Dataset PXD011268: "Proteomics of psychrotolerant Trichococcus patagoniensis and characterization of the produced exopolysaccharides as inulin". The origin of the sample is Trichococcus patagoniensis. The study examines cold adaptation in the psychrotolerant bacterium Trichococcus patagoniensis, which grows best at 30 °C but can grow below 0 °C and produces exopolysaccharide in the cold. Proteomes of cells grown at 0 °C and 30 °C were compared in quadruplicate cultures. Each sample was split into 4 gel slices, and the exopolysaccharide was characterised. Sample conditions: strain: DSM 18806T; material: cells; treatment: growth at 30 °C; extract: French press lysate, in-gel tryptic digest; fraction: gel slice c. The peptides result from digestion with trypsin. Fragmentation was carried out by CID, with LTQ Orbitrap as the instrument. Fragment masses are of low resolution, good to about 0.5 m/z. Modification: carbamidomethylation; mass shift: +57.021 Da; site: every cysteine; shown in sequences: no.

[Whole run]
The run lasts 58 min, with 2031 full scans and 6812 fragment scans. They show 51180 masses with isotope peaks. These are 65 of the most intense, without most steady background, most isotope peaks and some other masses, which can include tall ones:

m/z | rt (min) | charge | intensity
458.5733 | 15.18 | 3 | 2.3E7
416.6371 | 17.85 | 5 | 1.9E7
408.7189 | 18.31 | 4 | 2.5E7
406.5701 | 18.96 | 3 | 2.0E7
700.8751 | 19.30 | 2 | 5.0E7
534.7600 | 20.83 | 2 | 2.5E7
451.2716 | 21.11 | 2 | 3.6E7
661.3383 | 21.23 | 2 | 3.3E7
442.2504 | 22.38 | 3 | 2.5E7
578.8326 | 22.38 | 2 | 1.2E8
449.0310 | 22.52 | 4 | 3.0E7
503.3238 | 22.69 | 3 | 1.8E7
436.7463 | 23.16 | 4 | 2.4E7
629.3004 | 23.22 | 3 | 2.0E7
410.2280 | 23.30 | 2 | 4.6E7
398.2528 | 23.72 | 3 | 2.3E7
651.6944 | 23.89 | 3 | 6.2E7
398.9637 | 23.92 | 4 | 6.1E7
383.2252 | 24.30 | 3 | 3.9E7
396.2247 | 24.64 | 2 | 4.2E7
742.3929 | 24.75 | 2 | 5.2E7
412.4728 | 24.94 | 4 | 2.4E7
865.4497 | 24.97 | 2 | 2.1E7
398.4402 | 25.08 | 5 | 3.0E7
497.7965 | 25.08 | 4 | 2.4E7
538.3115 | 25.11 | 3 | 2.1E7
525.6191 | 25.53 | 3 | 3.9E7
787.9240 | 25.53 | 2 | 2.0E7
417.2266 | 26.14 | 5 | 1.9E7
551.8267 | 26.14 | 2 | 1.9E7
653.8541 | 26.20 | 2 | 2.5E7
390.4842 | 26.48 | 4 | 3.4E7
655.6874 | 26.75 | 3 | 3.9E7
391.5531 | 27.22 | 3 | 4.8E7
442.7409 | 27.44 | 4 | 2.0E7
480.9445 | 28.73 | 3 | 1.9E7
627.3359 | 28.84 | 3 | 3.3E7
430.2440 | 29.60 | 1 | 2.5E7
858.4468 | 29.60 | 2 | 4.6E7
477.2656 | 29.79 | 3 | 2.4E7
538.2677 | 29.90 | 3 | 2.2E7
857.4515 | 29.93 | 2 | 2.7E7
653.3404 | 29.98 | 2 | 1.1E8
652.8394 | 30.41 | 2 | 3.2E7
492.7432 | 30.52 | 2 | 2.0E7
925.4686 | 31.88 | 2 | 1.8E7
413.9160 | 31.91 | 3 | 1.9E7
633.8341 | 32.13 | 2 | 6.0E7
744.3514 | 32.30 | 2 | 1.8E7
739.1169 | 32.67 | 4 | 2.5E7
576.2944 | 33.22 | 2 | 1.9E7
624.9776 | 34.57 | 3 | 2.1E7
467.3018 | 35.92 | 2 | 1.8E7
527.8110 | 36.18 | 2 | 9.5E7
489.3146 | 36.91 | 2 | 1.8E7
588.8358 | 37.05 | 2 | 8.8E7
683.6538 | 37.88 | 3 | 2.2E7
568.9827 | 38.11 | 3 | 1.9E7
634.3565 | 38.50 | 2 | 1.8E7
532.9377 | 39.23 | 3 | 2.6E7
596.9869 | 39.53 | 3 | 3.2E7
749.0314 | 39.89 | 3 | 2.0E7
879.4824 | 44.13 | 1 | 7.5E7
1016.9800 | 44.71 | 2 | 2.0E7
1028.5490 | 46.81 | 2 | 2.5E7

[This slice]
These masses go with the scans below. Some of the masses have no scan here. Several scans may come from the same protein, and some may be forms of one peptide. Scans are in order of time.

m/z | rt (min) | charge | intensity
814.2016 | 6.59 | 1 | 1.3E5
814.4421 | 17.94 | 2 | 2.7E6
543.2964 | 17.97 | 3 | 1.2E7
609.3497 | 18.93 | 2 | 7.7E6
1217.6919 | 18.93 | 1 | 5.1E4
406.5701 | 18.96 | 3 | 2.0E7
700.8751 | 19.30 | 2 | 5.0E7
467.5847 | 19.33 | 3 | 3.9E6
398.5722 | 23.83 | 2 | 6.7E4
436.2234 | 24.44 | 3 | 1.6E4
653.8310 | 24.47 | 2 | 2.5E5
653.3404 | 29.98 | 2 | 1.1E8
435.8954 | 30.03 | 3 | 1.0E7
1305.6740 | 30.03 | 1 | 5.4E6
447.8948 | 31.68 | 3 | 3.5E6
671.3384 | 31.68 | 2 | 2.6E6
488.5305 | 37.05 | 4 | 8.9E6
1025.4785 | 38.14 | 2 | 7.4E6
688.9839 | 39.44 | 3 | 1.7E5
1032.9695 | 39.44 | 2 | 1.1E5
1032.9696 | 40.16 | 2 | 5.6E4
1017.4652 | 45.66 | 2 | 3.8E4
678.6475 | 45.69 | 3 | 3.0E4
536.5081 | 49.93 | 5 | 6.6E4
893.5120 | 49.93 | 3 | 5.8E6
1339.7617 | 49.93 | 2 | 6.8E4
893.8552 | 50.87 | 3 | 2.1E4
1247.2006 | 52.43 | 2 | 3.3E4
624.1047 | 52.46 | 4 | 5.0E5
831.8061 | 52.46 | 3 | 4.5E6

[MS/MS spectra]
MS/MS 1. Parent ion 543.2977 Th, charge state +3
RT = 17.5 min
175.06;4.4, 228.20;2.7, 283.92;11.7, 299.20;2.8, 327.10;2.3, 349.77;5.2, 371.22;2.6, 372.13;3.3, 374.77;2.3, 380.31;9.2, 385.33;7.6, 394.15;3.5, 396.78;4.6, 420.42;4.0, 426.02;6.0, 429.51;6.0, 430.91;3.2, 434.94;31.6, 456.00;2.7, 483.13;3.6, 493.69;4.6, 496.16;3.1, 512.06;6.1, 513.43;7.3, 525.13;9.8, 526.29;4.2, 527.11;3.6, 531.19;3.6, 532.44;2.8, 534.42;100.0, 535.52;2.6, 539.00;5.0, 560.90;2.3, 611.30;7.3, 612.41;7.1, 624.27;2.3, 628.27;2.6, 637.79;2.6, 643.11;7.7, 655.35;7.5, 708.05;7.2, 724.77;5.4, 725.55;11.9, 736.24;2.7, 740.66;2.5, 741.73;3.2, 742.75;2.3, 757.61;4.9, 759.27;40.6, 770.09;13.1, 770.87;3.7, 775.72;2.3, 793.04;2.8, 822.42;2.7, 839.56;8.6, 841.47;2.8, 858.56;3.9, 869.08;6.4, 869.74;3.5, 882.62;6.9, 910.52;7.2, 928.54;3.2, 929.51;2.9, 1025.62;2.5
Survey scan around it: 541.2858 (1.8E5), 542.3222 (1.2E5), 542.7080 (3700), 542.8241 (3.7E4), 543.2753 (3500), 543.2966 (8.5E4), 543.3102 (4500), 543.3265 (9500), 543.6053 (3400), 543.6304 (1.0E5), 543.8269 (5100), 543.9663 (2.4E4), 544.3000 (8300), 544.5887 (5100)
Peaks accounted for:
  759.27 y8
  380.31 y8++
  429.51 y9++
  770.09 b8
  434.94 b9++
Assignment: ARAAAESIVPNTTGAAK, probability 90%
From: Glyceraldehyde-3-phosphate dehydrogenase (C8U37_105161, A0A2T5IN64)

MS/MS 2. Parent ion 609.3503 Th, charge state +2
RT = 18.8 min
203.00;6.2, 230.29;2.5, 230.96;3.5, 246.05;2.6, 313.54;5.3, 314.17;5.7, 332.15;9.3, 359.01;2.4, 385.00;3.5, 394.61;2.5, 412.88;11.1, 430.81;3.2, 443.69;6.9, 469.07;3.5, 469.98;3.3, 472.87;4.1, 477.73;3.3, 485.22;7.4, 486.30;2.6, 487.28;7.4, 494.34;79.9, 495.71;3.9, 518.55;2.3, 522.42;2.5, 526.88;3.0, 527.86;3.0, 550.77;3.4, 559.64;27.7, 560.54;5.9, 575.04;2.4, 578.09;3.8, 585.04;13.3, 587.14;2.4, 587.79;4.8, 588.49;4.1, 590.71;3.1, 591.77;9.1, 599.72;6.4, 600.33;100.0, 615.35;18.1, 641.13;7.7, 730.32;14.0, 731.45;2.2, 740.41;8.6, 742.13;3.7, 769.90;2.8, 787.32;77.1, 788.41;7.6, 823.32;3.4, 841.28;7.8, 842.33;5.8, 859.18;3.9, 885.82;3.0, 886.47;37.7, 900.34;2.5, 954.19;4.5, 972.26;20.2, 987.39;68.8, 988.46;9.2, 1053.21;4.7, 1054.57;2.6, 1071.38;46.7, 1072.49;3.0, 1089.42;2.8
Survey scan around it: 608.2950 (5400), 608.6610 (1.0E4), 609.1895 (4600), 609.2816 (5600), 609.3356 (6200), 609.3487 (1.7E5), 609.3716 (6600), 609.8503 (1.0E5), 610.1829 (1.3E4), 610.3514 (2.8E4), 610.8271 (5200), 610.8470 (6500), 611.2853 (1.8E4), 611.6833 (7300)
Peaks accounted for:
  246.05 y2
  359.01 y3
  487.28 y4
  615.35 y5
  730.32 y6
  787.32 y7
  886.47 y8
  987.39 y9
  494.34 y9++
  559.64 y10++
  230.96 b2
  332.15 b3
  859.18 b8
  972.26 b9
  1071.38 b10
  314.17 b3-H2O
  412.88 b4-H2O
  585.04 b6-H2O
  841.28 b8-H2O
  1054.57 b10-NH3
  203.00 a2
  600.33 prec-H2O++
  788.41 y7 iso1
  988.46 y9 iso1
  1072.49 b10 iso1
Assignment: VMTVGDKQLVK, probability 99%
From: Glyceraldehyde-3-phosphate dehydrogenase (C8U37_105161, A0A2T5IN64)

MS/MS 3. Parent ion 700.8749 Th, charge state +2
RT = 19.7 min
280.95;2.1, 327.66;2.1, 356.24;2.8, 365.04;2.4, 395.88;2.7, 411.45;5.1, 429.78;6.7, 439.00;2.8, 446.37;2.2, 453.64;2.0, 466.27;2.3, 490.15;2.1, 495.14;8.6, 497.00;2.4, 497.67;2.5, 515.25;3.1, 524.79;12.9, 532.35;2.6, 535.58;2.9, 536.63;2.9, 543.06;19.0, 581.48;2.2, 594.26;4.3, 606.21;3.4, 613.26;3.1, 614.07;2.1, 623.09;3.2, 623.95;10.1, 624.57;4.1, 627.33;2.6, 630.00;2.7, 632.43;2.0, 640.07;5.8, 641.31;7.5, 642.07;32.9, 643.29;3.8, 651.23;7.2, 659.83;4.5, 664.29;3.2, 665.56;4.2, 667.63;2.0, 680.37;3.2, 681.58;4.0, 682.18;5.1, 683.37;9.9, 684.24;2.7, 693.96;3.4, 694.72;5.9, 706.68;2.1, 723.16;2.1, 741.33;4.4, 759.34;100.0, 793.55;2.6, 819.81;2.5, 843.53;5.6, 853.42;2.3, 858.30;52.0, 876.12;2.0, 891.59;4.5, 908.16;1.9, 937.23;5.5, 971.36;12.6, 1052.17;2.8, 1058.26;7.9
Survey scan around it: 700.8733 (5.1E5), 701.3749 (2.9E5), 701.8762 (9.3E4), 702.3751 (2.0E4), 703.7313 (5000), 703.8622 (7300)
Peaks accounted for:
  759.34 y8
  858.30 y9
  971.36 y10
  543.06 b6
  642.07 b7
  524.79 b6-H2O
  623.95 b7-H2O
  937.23 b10-NH3
Assignment: AAAESIVPNTTGAAK, probability 99%
From: Glyceraldehyde-3-phosphate dehydrogenase (C8U37_105161, A0A2T5IN64)

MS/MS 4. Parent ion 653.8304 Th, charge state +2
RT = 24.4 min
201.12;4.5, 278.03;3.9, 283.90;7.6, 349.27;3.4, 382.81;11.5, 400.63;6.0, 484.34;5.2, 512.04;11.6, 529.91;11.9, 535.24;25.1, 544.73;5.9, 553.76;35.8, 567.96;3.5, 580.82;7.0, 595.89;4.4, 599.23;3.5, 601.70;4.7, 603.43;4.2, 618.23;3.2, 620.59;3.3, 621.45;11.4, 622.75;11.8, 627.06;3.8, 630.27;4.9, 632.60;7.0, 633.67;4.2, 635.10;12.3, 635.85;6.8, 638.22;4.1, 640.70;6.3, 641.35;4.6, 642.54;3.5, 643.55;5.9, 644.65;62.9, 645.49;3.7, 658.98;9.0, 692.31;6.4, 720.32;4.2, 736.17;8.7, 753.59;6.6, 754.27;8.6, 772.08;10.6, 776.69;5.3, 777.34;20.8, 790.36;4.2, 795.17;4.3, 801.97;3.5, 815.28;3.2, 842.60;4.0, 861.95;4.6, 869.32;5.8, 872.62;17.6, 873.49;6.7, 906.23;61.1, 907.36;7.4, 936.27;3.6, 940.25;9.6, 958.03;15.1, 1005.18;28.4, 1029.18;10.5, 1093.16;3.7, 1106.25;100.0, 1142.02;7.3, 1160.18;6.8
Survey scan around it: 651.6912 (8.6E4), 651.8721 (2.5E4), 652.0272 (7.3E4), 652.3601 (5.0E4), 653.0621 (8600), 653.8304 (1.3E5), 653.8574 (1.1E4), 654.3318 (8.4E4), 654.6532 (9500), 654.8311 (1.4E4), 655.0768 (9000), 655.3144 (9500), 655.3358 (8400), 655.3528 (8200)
Peaks accounted for:
  278.03 y2
  535.24 y5
  777.34 y7
  906.23 y8
  1005.18 y9
  1106.25 y10
  553.76 y10++
  529.91 b5
  658.98 b6
  772.08 b7
  958.03 b9
  1029.18 b10
  1160.18 b11
  283.90 b3-H2O
  382.81 b4-H2O
  512.04 b5-H2O
  754.27 b7-H2O
  940.25 b9-H2O
  644.65 prec-H2O++
  907.36 y8 iso1
Assignment: TVTVEEIN(deam)AAMK, probability 95%
From: Glyceraldehyde-3-phosphate dehydrogenase (C8U37_105161, A0A2T5IN64)

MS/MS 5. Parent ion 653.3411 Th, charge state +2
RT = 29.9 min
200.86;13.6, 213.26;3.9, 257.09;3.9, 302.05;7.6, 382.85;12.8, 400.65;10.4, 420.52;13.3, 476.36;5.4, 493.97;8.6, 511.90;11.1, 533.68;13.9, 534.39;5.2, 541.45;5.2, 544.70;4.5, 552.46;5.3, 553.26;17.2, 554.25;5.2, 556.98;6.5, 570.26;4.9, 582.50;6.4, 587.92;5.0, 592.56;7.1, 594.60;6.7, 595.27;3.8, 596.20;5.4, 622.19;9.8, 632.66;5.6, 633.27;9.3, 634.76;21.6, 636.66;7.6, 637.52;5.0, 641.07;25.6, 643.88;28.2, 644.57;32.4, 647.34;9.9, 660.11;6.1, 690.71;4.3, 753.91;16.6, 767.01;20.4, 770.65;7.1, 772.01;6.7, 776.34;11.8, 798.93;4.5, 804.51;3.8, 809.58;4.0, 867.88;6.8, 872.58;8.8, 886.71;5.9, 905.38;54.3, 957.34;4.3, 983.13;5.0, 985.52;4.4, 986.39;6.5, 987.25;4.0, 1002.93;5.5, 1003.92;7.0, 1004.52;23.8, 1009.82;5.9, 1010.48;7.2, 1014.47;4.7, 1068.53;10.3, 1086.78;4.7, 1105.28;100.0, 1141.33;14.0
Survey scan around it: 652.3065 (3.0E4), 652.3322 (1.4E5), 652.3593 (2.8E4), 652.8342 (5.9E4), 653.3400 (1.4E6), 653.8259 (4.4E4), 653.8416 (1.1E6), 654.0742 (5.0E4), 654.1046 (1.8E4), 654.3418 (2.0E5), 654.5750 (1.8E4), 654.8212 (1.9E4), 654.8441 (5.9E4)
Peaks accounted for:
  534.39 y5
  647.34 y6
  776.34 y7
  905.38 y8
  1004.52 y9
  1105.28 y10
  553.26 y10++
  200.86 b2
  302.05 b3
  957.34 b9
  986.39 y9-H2O
  493.97 y9-H2O++
  641.07 b6-H2O
  1010.48 b10-H2O
  1141.33 b11-H2O
  644.57 prec-H2O++
  987.25 y9-H2O iso1
Assignment: TVTVEEINAAMK, probability 99%
From: Glyceraldehyde-3-phosphate dehydrogenase (C8U37_105161, A0A2T5IN64)

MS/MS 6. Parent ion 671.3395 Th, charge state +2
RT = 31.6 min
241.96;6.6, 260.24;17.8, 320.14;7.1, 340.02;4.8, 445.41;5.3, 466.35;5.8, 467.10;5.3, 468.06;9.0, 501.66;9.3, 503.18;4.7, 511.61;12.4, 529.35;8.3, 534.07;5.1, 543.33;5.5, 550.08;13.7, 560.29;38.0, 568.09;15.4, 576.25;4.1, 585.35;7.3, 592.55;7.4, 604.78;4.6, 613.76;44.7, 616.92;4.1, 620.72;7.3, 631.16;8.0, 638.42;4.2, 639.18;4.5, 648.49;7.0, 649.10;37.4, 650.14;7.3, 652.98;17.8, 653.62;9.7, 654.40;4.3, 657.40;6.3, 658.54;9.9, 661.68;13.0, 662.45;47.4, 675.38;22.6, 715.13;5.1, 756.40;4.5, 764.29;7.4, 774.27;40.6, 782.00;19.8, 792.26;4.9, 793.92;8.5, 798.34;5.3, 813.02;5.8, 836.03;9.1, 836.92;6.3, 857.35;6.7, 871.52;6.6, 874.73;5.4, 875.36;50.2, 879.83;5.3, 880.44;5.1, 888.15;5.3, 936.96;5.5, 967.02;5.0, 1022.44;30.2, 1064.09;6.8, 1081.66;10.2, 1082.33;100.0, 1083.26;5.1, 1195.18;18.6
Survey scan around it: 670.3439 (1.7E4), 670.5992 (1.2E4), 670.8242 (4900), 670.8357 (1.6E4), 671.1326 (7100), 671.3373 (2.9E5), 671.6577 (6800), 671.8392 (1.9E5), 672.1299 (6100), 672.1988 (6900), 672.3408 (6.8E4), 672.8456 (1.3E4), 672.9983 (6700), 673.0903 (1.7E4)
Peaks accounted for:
  260.24 y2
  503.18 y4
  560.29 y5
  675.38 y6
  774.27 y7
  875.36 y8
  1022.44 y9
  511.61 y9++
  585.35 y10++
  613.76 y11++
  320.14 b3
  467.10 b4
  568.09 b5
  782.00 b7
  1082.33 b10
  543.33 y5-NH3
  756.40 y7-H2O
  857.35 y8-H2O
  550.08 b5-H2O
  649.10 b6-H2O
  764.29 b7-H2O
  639.18 a6
  662.45 prec-H2O++
  650.14 b6-H2O iso1
  1083.26 b10 iso1
Assignment: DGFFTVN(deam)GKDIK, probability 99%
From: Glyceraldehyde-3-phosphate dehydrogenase (C8U37_105161, A0A2T5IN64)

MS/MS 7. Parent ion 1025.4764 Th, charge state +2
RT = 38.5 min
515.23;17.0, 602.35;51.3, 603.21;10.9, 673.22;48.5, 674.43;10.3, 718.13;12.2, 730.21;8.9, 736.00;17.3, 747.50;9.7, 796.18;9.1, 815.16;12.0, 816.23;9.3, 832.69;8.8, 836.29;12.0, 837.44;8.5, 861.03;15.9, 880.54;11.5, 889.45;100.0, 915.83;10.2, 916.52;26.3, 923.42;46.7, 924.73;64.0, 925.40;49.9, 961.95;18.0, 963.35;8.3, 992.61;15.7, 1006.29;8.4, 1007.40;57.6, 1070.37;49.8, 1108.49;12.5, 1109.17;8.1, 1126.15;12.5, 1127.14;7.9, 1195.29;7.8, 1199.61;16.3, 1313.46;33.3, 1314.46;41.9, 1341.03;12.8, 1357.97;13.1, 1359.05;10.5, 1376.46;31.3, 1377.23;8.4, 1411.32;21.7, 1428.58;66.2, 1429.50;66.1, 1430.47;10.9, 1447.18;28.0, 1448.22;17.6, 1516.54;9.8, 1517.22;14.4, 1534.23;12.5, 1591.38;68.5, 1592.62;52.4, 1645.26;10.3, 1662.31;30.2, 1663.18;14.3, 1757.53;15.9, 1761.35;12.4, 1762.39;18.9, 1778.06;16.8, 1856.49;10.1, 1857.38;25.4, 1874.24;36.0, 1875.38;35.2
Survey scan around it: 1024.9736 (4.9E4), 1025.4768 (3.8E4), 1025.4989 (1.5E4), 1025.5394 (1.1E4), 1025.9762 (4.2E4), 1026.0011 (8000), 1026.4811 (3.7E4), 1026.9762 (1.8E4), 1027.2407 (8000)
Peaks accounted for:
  515.23 y4
  602.35 y5
  673.22 y6
  836.29 y7
  923.42 y8
  1070.37 y9
  1199.61 y10
  1313.46 y11
  1428.58 y12
  1591.38 y13
  796.18 y13++
  889.45 y14++
  924.73 y15++
  736.00 b6
  1126.15 b9
  1376.46 b11
  1534.23 b13
  1662.31 b14
  718.13 b6-H2O
  1109.17 b9-NH3
  1195.29 b10-H2O
  1516.54 b13-H2O
  1757.53 b15-H2O
  1127.14 b9 iso1
  1429.50 y12 iso1
  1663.18 b14 iso1
Assignment: TVAWYDNEM(ox)SYASQLVR with an M+1 precursor, probability 90%
From: Glyceraldehyde-3-phosphate dehydrogenase (C8U37_105161, A0A2T5IN64)

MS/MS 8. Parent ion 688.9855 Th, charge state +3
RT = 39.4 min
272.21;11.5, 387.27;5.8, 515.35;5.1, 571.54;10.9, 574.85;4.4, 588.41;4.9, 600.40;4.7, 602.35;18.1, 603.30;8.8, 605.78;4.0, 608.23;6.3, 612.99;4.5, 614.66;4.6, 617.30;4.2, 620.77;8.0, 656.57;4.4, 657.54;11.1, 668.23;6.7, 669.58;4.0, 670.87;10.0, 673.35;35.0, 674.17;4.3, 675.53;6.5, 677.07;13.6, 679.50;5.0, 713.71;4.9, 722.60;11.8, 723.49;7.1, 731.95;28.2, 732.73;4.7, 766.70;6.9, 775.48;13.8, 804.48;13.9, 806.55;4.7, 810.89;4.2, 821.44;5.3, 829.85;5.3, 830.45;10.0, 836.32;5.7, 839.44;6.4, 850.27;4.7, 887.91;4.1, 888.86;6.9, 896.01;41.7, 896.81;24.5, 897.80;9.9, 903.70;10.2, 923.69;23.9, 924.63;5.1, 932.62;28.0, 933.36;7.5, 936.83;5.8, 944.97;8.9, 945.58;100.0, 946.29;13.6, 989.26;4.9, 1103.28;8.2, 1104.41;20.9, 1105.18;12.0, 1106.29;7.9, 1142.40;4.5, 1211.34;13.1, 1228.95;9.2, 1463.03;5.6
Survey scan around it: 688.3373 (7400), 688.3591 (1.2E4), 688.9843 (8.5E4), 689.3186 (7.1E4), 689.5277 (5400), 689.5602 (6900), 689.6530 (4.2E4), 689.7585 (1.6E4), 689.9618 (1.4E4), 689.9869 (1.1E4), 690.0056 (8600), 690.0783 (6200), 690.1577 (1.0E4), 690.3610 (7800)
Peaks accounted for:
  387.27 y3
  515.35 y4
  602.35 y5
  673.35 y6
  836.32 y7
  923.69 y8
  608.23 y10++
  722.60 y12++
  804.48 y13++
  272.21 b3
  850.27 b7
  1142.40 b9
  571.54 b9++
  896.01 b15++
  945.58 b16++
  674.17 y6 iso1
  924.63 y8 iso1
Assignment: TVAWYDNEM(diox)SYASQLVR, probability 90%
From: Glyceraldehyde-3-phosphate dehydrogenase (C8U37_105161, A0A2T5IN64)

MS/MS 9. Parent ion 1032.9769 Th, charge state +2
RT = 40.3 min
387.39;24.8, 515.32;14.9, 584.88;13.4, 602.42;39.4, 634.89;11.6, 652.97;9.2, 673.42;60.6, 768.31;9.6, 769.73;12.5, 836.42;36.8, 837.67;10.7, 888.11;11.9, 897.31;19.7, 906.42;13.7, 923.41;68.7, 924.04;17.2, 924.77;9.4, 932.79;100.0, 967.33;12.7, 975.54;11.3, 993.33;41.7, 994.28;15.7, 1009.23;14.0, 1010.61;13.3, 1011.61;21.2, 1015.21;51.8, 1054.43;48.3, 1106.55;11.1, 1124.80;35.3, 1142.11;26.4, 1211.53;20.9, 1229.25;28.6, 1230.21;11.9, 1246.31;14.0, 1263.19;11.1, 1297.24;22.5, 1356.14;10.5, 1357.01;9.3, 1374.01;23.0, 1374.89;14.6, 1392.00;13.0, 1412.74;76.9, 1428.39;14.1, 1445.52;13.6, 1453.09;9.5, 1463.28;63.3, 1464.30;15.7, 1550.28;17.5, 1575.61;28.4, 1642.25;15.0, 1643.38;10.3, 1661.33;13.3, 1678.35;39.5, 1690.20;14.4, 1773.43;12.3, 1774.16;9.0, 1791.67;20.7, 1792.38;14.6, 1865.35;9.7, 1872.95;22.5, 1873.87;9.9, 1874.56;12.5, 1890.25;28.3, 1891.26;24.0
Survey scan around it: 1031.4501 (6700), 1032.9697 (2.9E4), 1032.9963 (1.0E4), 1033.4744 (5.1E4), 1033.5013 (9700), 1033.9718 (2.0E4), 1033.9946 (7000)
Same neutral mass as scan 8, at another charge. A modification may sit on another residue here, which would move the fragments between the two sites. Recurring here: scan 8's y3, y4, y5, y6, y7 and y8.
Peaks accounted for:
  387.39 y3
  515.32 y4
  602.42 y5
  673.42 y6
  836.42 y7
  923.41 y8
  1054.43 y9
  1412.74 y12
  1575.61 y13
  897.31 y14++
  932.79 y15++
  652.97 b5
  768.31 b6
  1229.25 b10
  1463.28 b12
  1678.35 b14
  1791.67 b15
  906.42 y8-NH3
  993.33 b8-H2O
  1211.53 b10-H2O
  1445.52 b12-H2O
  1230.21 b10 iso1
  1464.30 b12 iso1
Assignment: TVAW(diox)YDNEMSYASQLVR, probability 90%
From: Glyceraldehyde-3-phosphate dehydrogenase (C8U37_105161, A0A2T5IN64)

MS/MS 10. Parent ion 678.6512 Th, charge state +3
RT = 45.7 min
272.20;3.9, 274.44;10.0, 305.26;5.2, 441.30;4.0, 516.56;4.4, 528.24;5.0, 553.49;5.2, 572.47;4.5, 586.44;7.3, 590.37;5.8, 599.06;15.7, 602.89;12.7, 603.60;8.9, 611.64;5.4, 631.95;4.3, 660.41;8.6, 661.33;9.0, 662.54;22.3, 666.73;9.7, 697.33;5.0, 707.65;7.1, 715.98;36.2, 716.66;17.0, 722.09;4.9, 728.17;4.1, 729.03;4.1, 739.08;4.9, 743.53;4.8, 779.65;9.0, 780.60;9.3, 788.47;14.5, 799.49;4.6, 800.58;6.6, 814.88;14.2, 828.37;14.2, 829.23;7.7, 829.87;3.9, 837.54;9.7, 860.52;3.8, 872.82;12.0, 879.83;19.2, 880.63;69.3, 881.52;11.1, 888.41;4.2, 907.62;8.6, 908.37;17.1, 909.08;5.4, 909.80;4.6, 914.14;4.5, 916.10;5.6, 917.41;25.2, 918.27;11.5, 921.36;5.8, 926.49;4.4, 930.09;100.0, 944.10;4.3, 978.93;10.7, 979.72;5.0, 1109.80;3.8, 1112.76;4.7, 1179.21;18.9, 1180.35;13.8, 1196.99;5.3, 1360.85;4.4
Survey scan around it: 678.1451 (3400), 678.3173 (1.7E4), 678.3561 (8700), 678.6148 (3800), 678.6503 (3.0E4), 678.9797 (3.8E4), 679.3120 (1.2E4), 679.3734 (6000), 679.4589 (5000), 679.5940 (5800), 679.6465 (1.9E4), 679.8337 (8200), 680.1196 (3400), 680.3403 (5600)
Relative to scan 8, the neutral mass is about 31.00 Da lighter. Recurring here: that scan's b3. Moved by the same mass, divided by the ion's charge: that scan's b15++ to 880.63, b16++ to 930.09.
Peaks accounted for:
  837.54 y7
  528.24 y9++
  788.47 y13++
  917.41 y15++
  272.20 b3
  599.06 b10++
  715.98 b12++
  880.63 b15++
  930.09 b16++
  779.65 y13-H2O++
  872.82 y14-H2O++
  908.37 y15-H2O++
  921.36 b16-H2O++
Assignment: TVAWYDNEMSYASQ(deam)LVR, probability 95%
From: Glyceraldehyde-3-phosphate dehydrogenase (C8U37_105161, A0A2T5IN64)

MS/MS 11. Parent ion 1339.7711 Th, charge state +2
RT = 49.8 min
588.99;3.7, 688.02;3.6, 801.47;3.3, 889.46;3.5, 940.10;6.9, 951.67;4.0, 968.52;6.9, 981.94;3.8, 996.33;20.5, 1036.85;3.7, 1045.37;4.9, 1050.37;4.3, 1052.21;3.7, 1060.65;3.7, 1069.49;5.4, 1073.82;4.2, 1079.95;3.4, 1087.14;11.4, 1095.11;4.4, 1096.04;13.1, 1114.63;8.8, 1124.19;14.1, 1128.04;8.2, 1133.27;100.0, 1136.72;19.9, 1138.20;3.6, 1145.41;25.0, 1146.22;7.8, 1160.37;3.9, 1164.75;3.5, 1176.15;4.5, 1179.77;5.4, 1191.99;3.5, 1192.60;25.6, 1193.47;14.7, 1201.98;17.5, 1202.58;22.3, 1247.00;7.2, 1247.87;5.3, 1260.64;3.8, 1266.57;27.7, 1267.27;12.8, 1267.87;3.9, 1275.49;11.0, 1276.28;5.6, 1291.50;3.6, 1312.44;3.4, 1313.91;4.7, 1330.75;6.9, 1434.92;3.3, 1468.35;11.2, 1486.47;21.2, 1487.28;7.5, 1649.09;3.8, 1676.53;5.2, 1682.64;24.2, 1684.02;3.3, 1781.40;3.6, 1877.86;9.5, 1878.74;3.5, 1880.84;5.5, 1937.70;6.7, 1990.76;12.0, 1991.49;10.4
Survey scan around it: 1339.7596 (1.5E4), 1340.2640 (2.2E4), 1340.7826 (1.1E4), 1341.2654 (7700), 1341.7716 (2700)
Peaks accounted for:
  588.99 y5
  801.47 y7
  1486.47 y14
  1682.64 y16
  1133.27 y22++
  1247.00 y24++
  996.33 b10
  1192.60 b12
  1877.86 b19
  1990.76 b20
  1145.41 b23++
  1201.98 b24++
  1266.57 b25++
  1124.19 y22-H2O++
  1087.14 b22-H2O++
  968.52 a10
  1330.75 prec-H2O++
  1193.47 b12 iso1
  1487.28 y14 iso1
  1878.74 b19 iso1
Assignment: GKLDGAAQRVPVPTGSLTELVTVLEK, probability 99%
From: Glyceraldehyde-3-phosphate dehydrogenase (C8U37_105161, A0A2T5IN64)

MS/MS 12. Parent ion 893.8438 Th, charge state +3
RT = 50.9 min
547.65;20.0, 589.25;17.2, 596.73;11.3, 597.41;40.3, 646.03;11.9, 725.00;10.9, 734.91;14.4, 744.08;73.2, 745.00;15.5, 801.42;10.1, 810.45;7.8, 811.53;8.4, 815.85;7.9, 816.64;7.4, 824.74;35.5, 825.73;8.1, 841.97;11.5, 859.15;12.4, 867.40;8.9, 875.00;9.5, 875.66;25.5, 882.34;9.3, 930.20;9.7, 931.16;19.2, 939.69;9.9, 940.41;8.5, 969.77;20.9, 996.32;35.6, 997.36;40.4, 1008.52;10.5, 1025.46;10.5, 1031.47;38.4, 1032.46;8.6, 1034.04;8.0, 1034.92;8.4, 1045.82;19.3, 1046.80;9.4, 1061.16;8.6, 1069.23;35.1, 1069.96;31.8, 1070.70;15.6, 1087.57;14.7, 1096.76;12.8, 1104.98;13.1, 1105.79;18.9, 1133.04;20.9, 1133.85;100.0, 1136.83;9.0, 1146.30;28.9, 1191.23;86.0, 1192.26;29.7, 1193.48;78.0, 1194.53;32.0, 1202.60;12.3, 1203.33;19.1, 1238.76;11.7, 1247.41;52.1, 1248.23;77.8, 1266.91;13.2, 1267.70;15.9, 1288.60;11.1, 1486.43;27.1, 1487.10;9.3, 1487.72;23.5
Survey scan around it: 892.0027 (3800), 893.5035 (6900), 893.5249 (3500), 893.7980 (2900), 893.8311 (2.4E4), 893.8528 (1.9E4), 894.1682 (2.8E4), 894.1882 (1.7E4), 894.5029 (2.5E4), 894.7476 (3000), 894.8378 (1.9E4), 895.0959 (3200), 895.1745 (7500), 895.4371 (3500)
Compared with scan 11, this peptide measures about 0.98 Da heavier. Recurring here: scan 11's b25++, y5, y7 and y24++.
Peaks accounted for:
  589.25 y5
  801.42 y7
  1031.47 y9
  1288.60 y12
  744.08 y14++
  841.97 y16++
  969.77 y18++
  1034.04 y19++
  1069.23 y20++
  1104.98 y21++
  1133.85 y22++
  1191.23 y23++
  1247.41 y24++
  997.36 b10
  547.65 b11++
  1193.48 b12
  597.41 b12++
  646.03 b13++
  725.00 b15++
  824.74 b17++
  875.66 b18++
  996.32 b20++
  1045.82 b21++
  1146.30 b23++
  1202.60 b24++
  1266.91 b25++
  815.85 b17-H2O++
  1087.57 b22-H2O++
  1096.76 b22++ or y21-NH3++
  1032.46 y9 iso1
  1194.53 b12 iso1
Assignment: GKLDGAAQ(deam)RVPVPTGSLTELVTVLEK, probability 90%
From: Glyceraldehyde-3-phosphate dehydrogenase (C8U37_105161, A0A2T5IN64)

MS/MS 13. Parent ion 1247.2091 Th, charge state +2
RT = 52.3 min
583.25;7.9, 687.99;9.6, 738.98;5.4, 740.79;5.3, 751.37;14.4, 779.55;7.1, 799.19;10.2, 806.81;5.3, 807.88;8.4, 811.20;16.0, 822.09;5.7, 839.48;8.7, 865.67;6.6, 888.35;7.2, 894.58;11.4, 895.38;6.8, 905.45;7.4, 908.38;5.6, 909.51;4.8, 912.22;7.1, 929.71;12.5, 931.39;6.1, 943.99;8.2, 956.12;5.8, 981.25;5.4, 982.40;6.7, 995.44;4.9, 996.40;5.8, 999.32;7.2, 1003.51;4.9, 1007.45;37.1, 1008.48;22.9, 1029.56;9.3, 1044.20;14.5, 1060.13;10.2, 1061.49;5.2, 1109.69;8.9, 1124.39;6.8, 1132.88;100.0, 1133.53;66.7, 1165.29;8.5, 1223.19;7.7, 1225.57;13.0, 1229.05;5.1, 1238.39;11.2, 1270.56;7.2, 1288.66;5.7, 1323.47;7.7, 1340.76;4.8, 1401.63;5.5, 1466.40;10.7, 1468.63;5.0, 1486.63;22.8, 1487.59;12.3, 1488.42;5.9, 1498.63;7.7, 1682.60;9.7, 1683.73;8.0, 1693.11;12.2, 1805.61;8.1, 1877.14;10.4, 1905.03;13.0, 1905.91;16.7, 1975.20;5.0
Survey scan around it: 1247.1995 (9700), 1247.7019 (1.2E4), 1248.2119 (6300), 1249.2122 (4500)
Against scan 11, the neutral mass is about 185.12 Da lighter. Shared peaks include scan 11's y14, y16 and y22++. Moved by the same mass, divided by the ion's charge: scan 11's b10 to 811.20 (b8 here), b12 to 1007.45 (b10 here), b20 to 1805.61 (b18 here), b24++ to 1109.69 (b22++ here).
Peaks accounted for:
  687.99 y6
  1288.66 y12
  1486.63 y14
  1682.60 y16
  1132.88 y22++
  811.20 b8
  908.38 b9
  1007.45 b10
  1805.61 b18
  1905.03 b19
  1109.69 b22++
  912.22 y8-H2O
  1270.56 y12-H2O
  1468.63 y14-H2O
  1060.13 y20-H2O++
  1008.48 b10 iso1
  1487.59 y14 iso1
  1683.73 y16 iso1
  1905.91 b19 iso1
Assignment: LDGAAQRVPVPTGSLTELVTVLEK, probability 90%
From: Glyceraldehyde-3-phosphate dehydrogenase (C8U37_105161, A0A2T5IN64)

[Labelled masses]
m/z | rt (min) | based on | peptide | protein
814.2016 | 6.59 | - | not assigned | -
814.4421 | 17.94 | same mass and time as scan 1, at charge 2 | ARAAAESIVPNTTGAAK | Glyceraldehyde-3-phosphate dehydrogenase (A0A2T5IN64)
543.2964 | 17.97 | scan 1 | ARAAAESIVPNTTGAAK | Glyceraldehyde-3-phosphate dehydrogenase (A0A2T5IN64)
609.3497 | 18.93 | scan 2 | VMTVGDKQLVK | Glyceraldehyde-3-phosphate dehydrogenase (A0A2T5IN64)
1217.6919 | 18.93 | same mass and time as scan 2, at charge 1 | VMTVGDKQLVK | Glyceraldehyde-3-phosphate dehydrogenase (A0A2T5IN64)
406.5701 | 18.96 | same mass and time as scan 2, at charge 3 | VMTVGDKQLVK | Glyceraldehyde-3-phosphate dehydrogenase (A0A2T5IN64)
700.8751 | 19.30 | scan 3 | AAAESIVPNTTGAAK | Glyceraldehyde-3-phosphate dehydrogenase (A0A2T5IN64)
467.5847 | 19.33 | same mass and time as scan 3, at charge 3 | AAAESIVPNTTGAAK | Glyceraldehyde-3-phosphate dehydrogenase (A0A2T5IN64)
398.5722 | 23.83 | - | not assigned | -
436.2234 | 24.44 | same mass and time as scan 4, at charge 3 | TVTVEEIN(deam)AAMK | Glyceraldehyde-3-phosphate dehydrogenase (A0A2T5IN64)
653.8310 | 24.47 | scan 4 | TVTVEEIN(deam)AAMK | Glyceraldehyde-3-phosphate dehydrogenase (A0A2T5IN64)
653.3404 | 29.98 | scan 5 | TVTVEEINAAMK | Glyceraldehyde-3-phosphate dehydrogenase (A0A2T5IN64)
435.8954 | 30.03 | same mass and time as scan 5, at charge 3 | TVTVEEINAAMK | Glyceraldehyde-3-phosphate dehydrogenase (A0A2T5IN64)
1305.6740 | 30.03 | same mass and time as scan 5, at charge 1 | TVTVEEINAAMK | Glyceraldehyde-3-phosphate dehydrogenase (A0A2T5IN64)
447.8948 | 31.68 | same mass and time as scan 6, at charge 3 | DGFFTVN(deam)GKDIK | Glyceraldehyde-3-phosphate dehydrogenase (A0A2T5IN64)
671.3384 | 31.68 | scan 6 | DGFFTVN(deam)GKDIK | Glyceraldehyde-3-phosphate dehydrogenase (A0A2T5IN64)
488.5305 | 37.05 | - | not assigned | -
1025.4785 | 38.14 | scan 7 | TVAWYDNEM(ox)SYASQLVR with an M+1 precursor | Glyceraldehyde-3-phosphate dehydrogenase (A0A2T5IN64)
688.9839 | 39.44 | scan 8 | TVAWYDNEM(diox)SYASQLVR | Glyceraldehyde-3-phosphate dehydrogenase (A0A2T5IN64)
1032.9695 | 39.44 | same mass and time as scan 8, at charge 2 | TVAWYDNEM(diox)SYASQLVR | Glyceraldehyde-3-phosphate dehydrogenase (A0A2T5IN64)
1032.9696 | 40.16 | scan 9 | TVAW(diox)YDNEMSYASQLVR | Glyceraldehyde-3-phosphate dehydrogenase (A0A2T5IN64)
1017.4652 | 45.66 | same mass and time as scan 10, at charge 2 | TVAWYDNEMSYASQ(deam)LVR | Glyceraldehyde-3-phosphate dehydrogenase (A0A2T5IN64)
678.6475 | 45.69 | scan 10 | TVAWYDNEMSYASQ(deam)LVR | Glyceraldehyde-3-phosphate dehydrogenase (A0A2T5IN64)
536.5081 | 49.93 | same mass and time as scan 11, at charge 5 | GKLDGAAQRVPVPTGSLTELVTVLEK | Glyceraldehyde-3-phosphate dehydrogenase (A0A2T5IN64)
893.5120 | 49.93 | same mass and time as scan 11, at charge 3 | GKLDGAAQRVPVPTGSLTELVTVLEK | Glyceraldehyde-3-phosphate dehydrogenase (A0A2T5IN64)
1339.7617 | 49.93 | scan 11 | GKLDGAAQRVPVPTGSLTELVTVLEK | Glyceraldehyde-3-phosphate dehydrogenase (A0A2T5IN64)
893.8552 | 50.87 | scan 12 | GKLDGAAQ(deam)RVPVPTGSLTELVTVLEK | Glyceraldehyde-3-phosphate dehydrogenase (A0A2T5IN64)
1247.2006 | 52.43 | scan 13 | LDGAAQRVPVPTGSLTELVTVLEK | Glyceraldehyde-3-phosphate dehydrogenase (A0A2T5IN64)
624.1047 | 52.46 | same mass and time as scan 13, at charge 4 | LDGAAQRVPVPTGSLTELVTVLEK | Glyceraldehyde-3-phosphate dehydrogenase (A0A2T5IN64)
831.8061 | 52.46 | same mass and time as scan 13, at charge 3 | LDGAAQRVPVPTGSLTELVTVLEK | Glyceraldehyde-3-phosphate dehydrogenase (A0A2T5IN64)

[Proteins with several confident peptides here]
- Scans 1, 2, 3, 4, 5, 6, 7, 8, 9, 10, 11, 12 and 13: 8 peptides of Glyceraldehyde-3-phosphate dehydrogenase (C8U37_105161, A0A2T5IN64). These scans cover residues 62-73, 199-215, 226-263 and 298-325 of its 333 residues.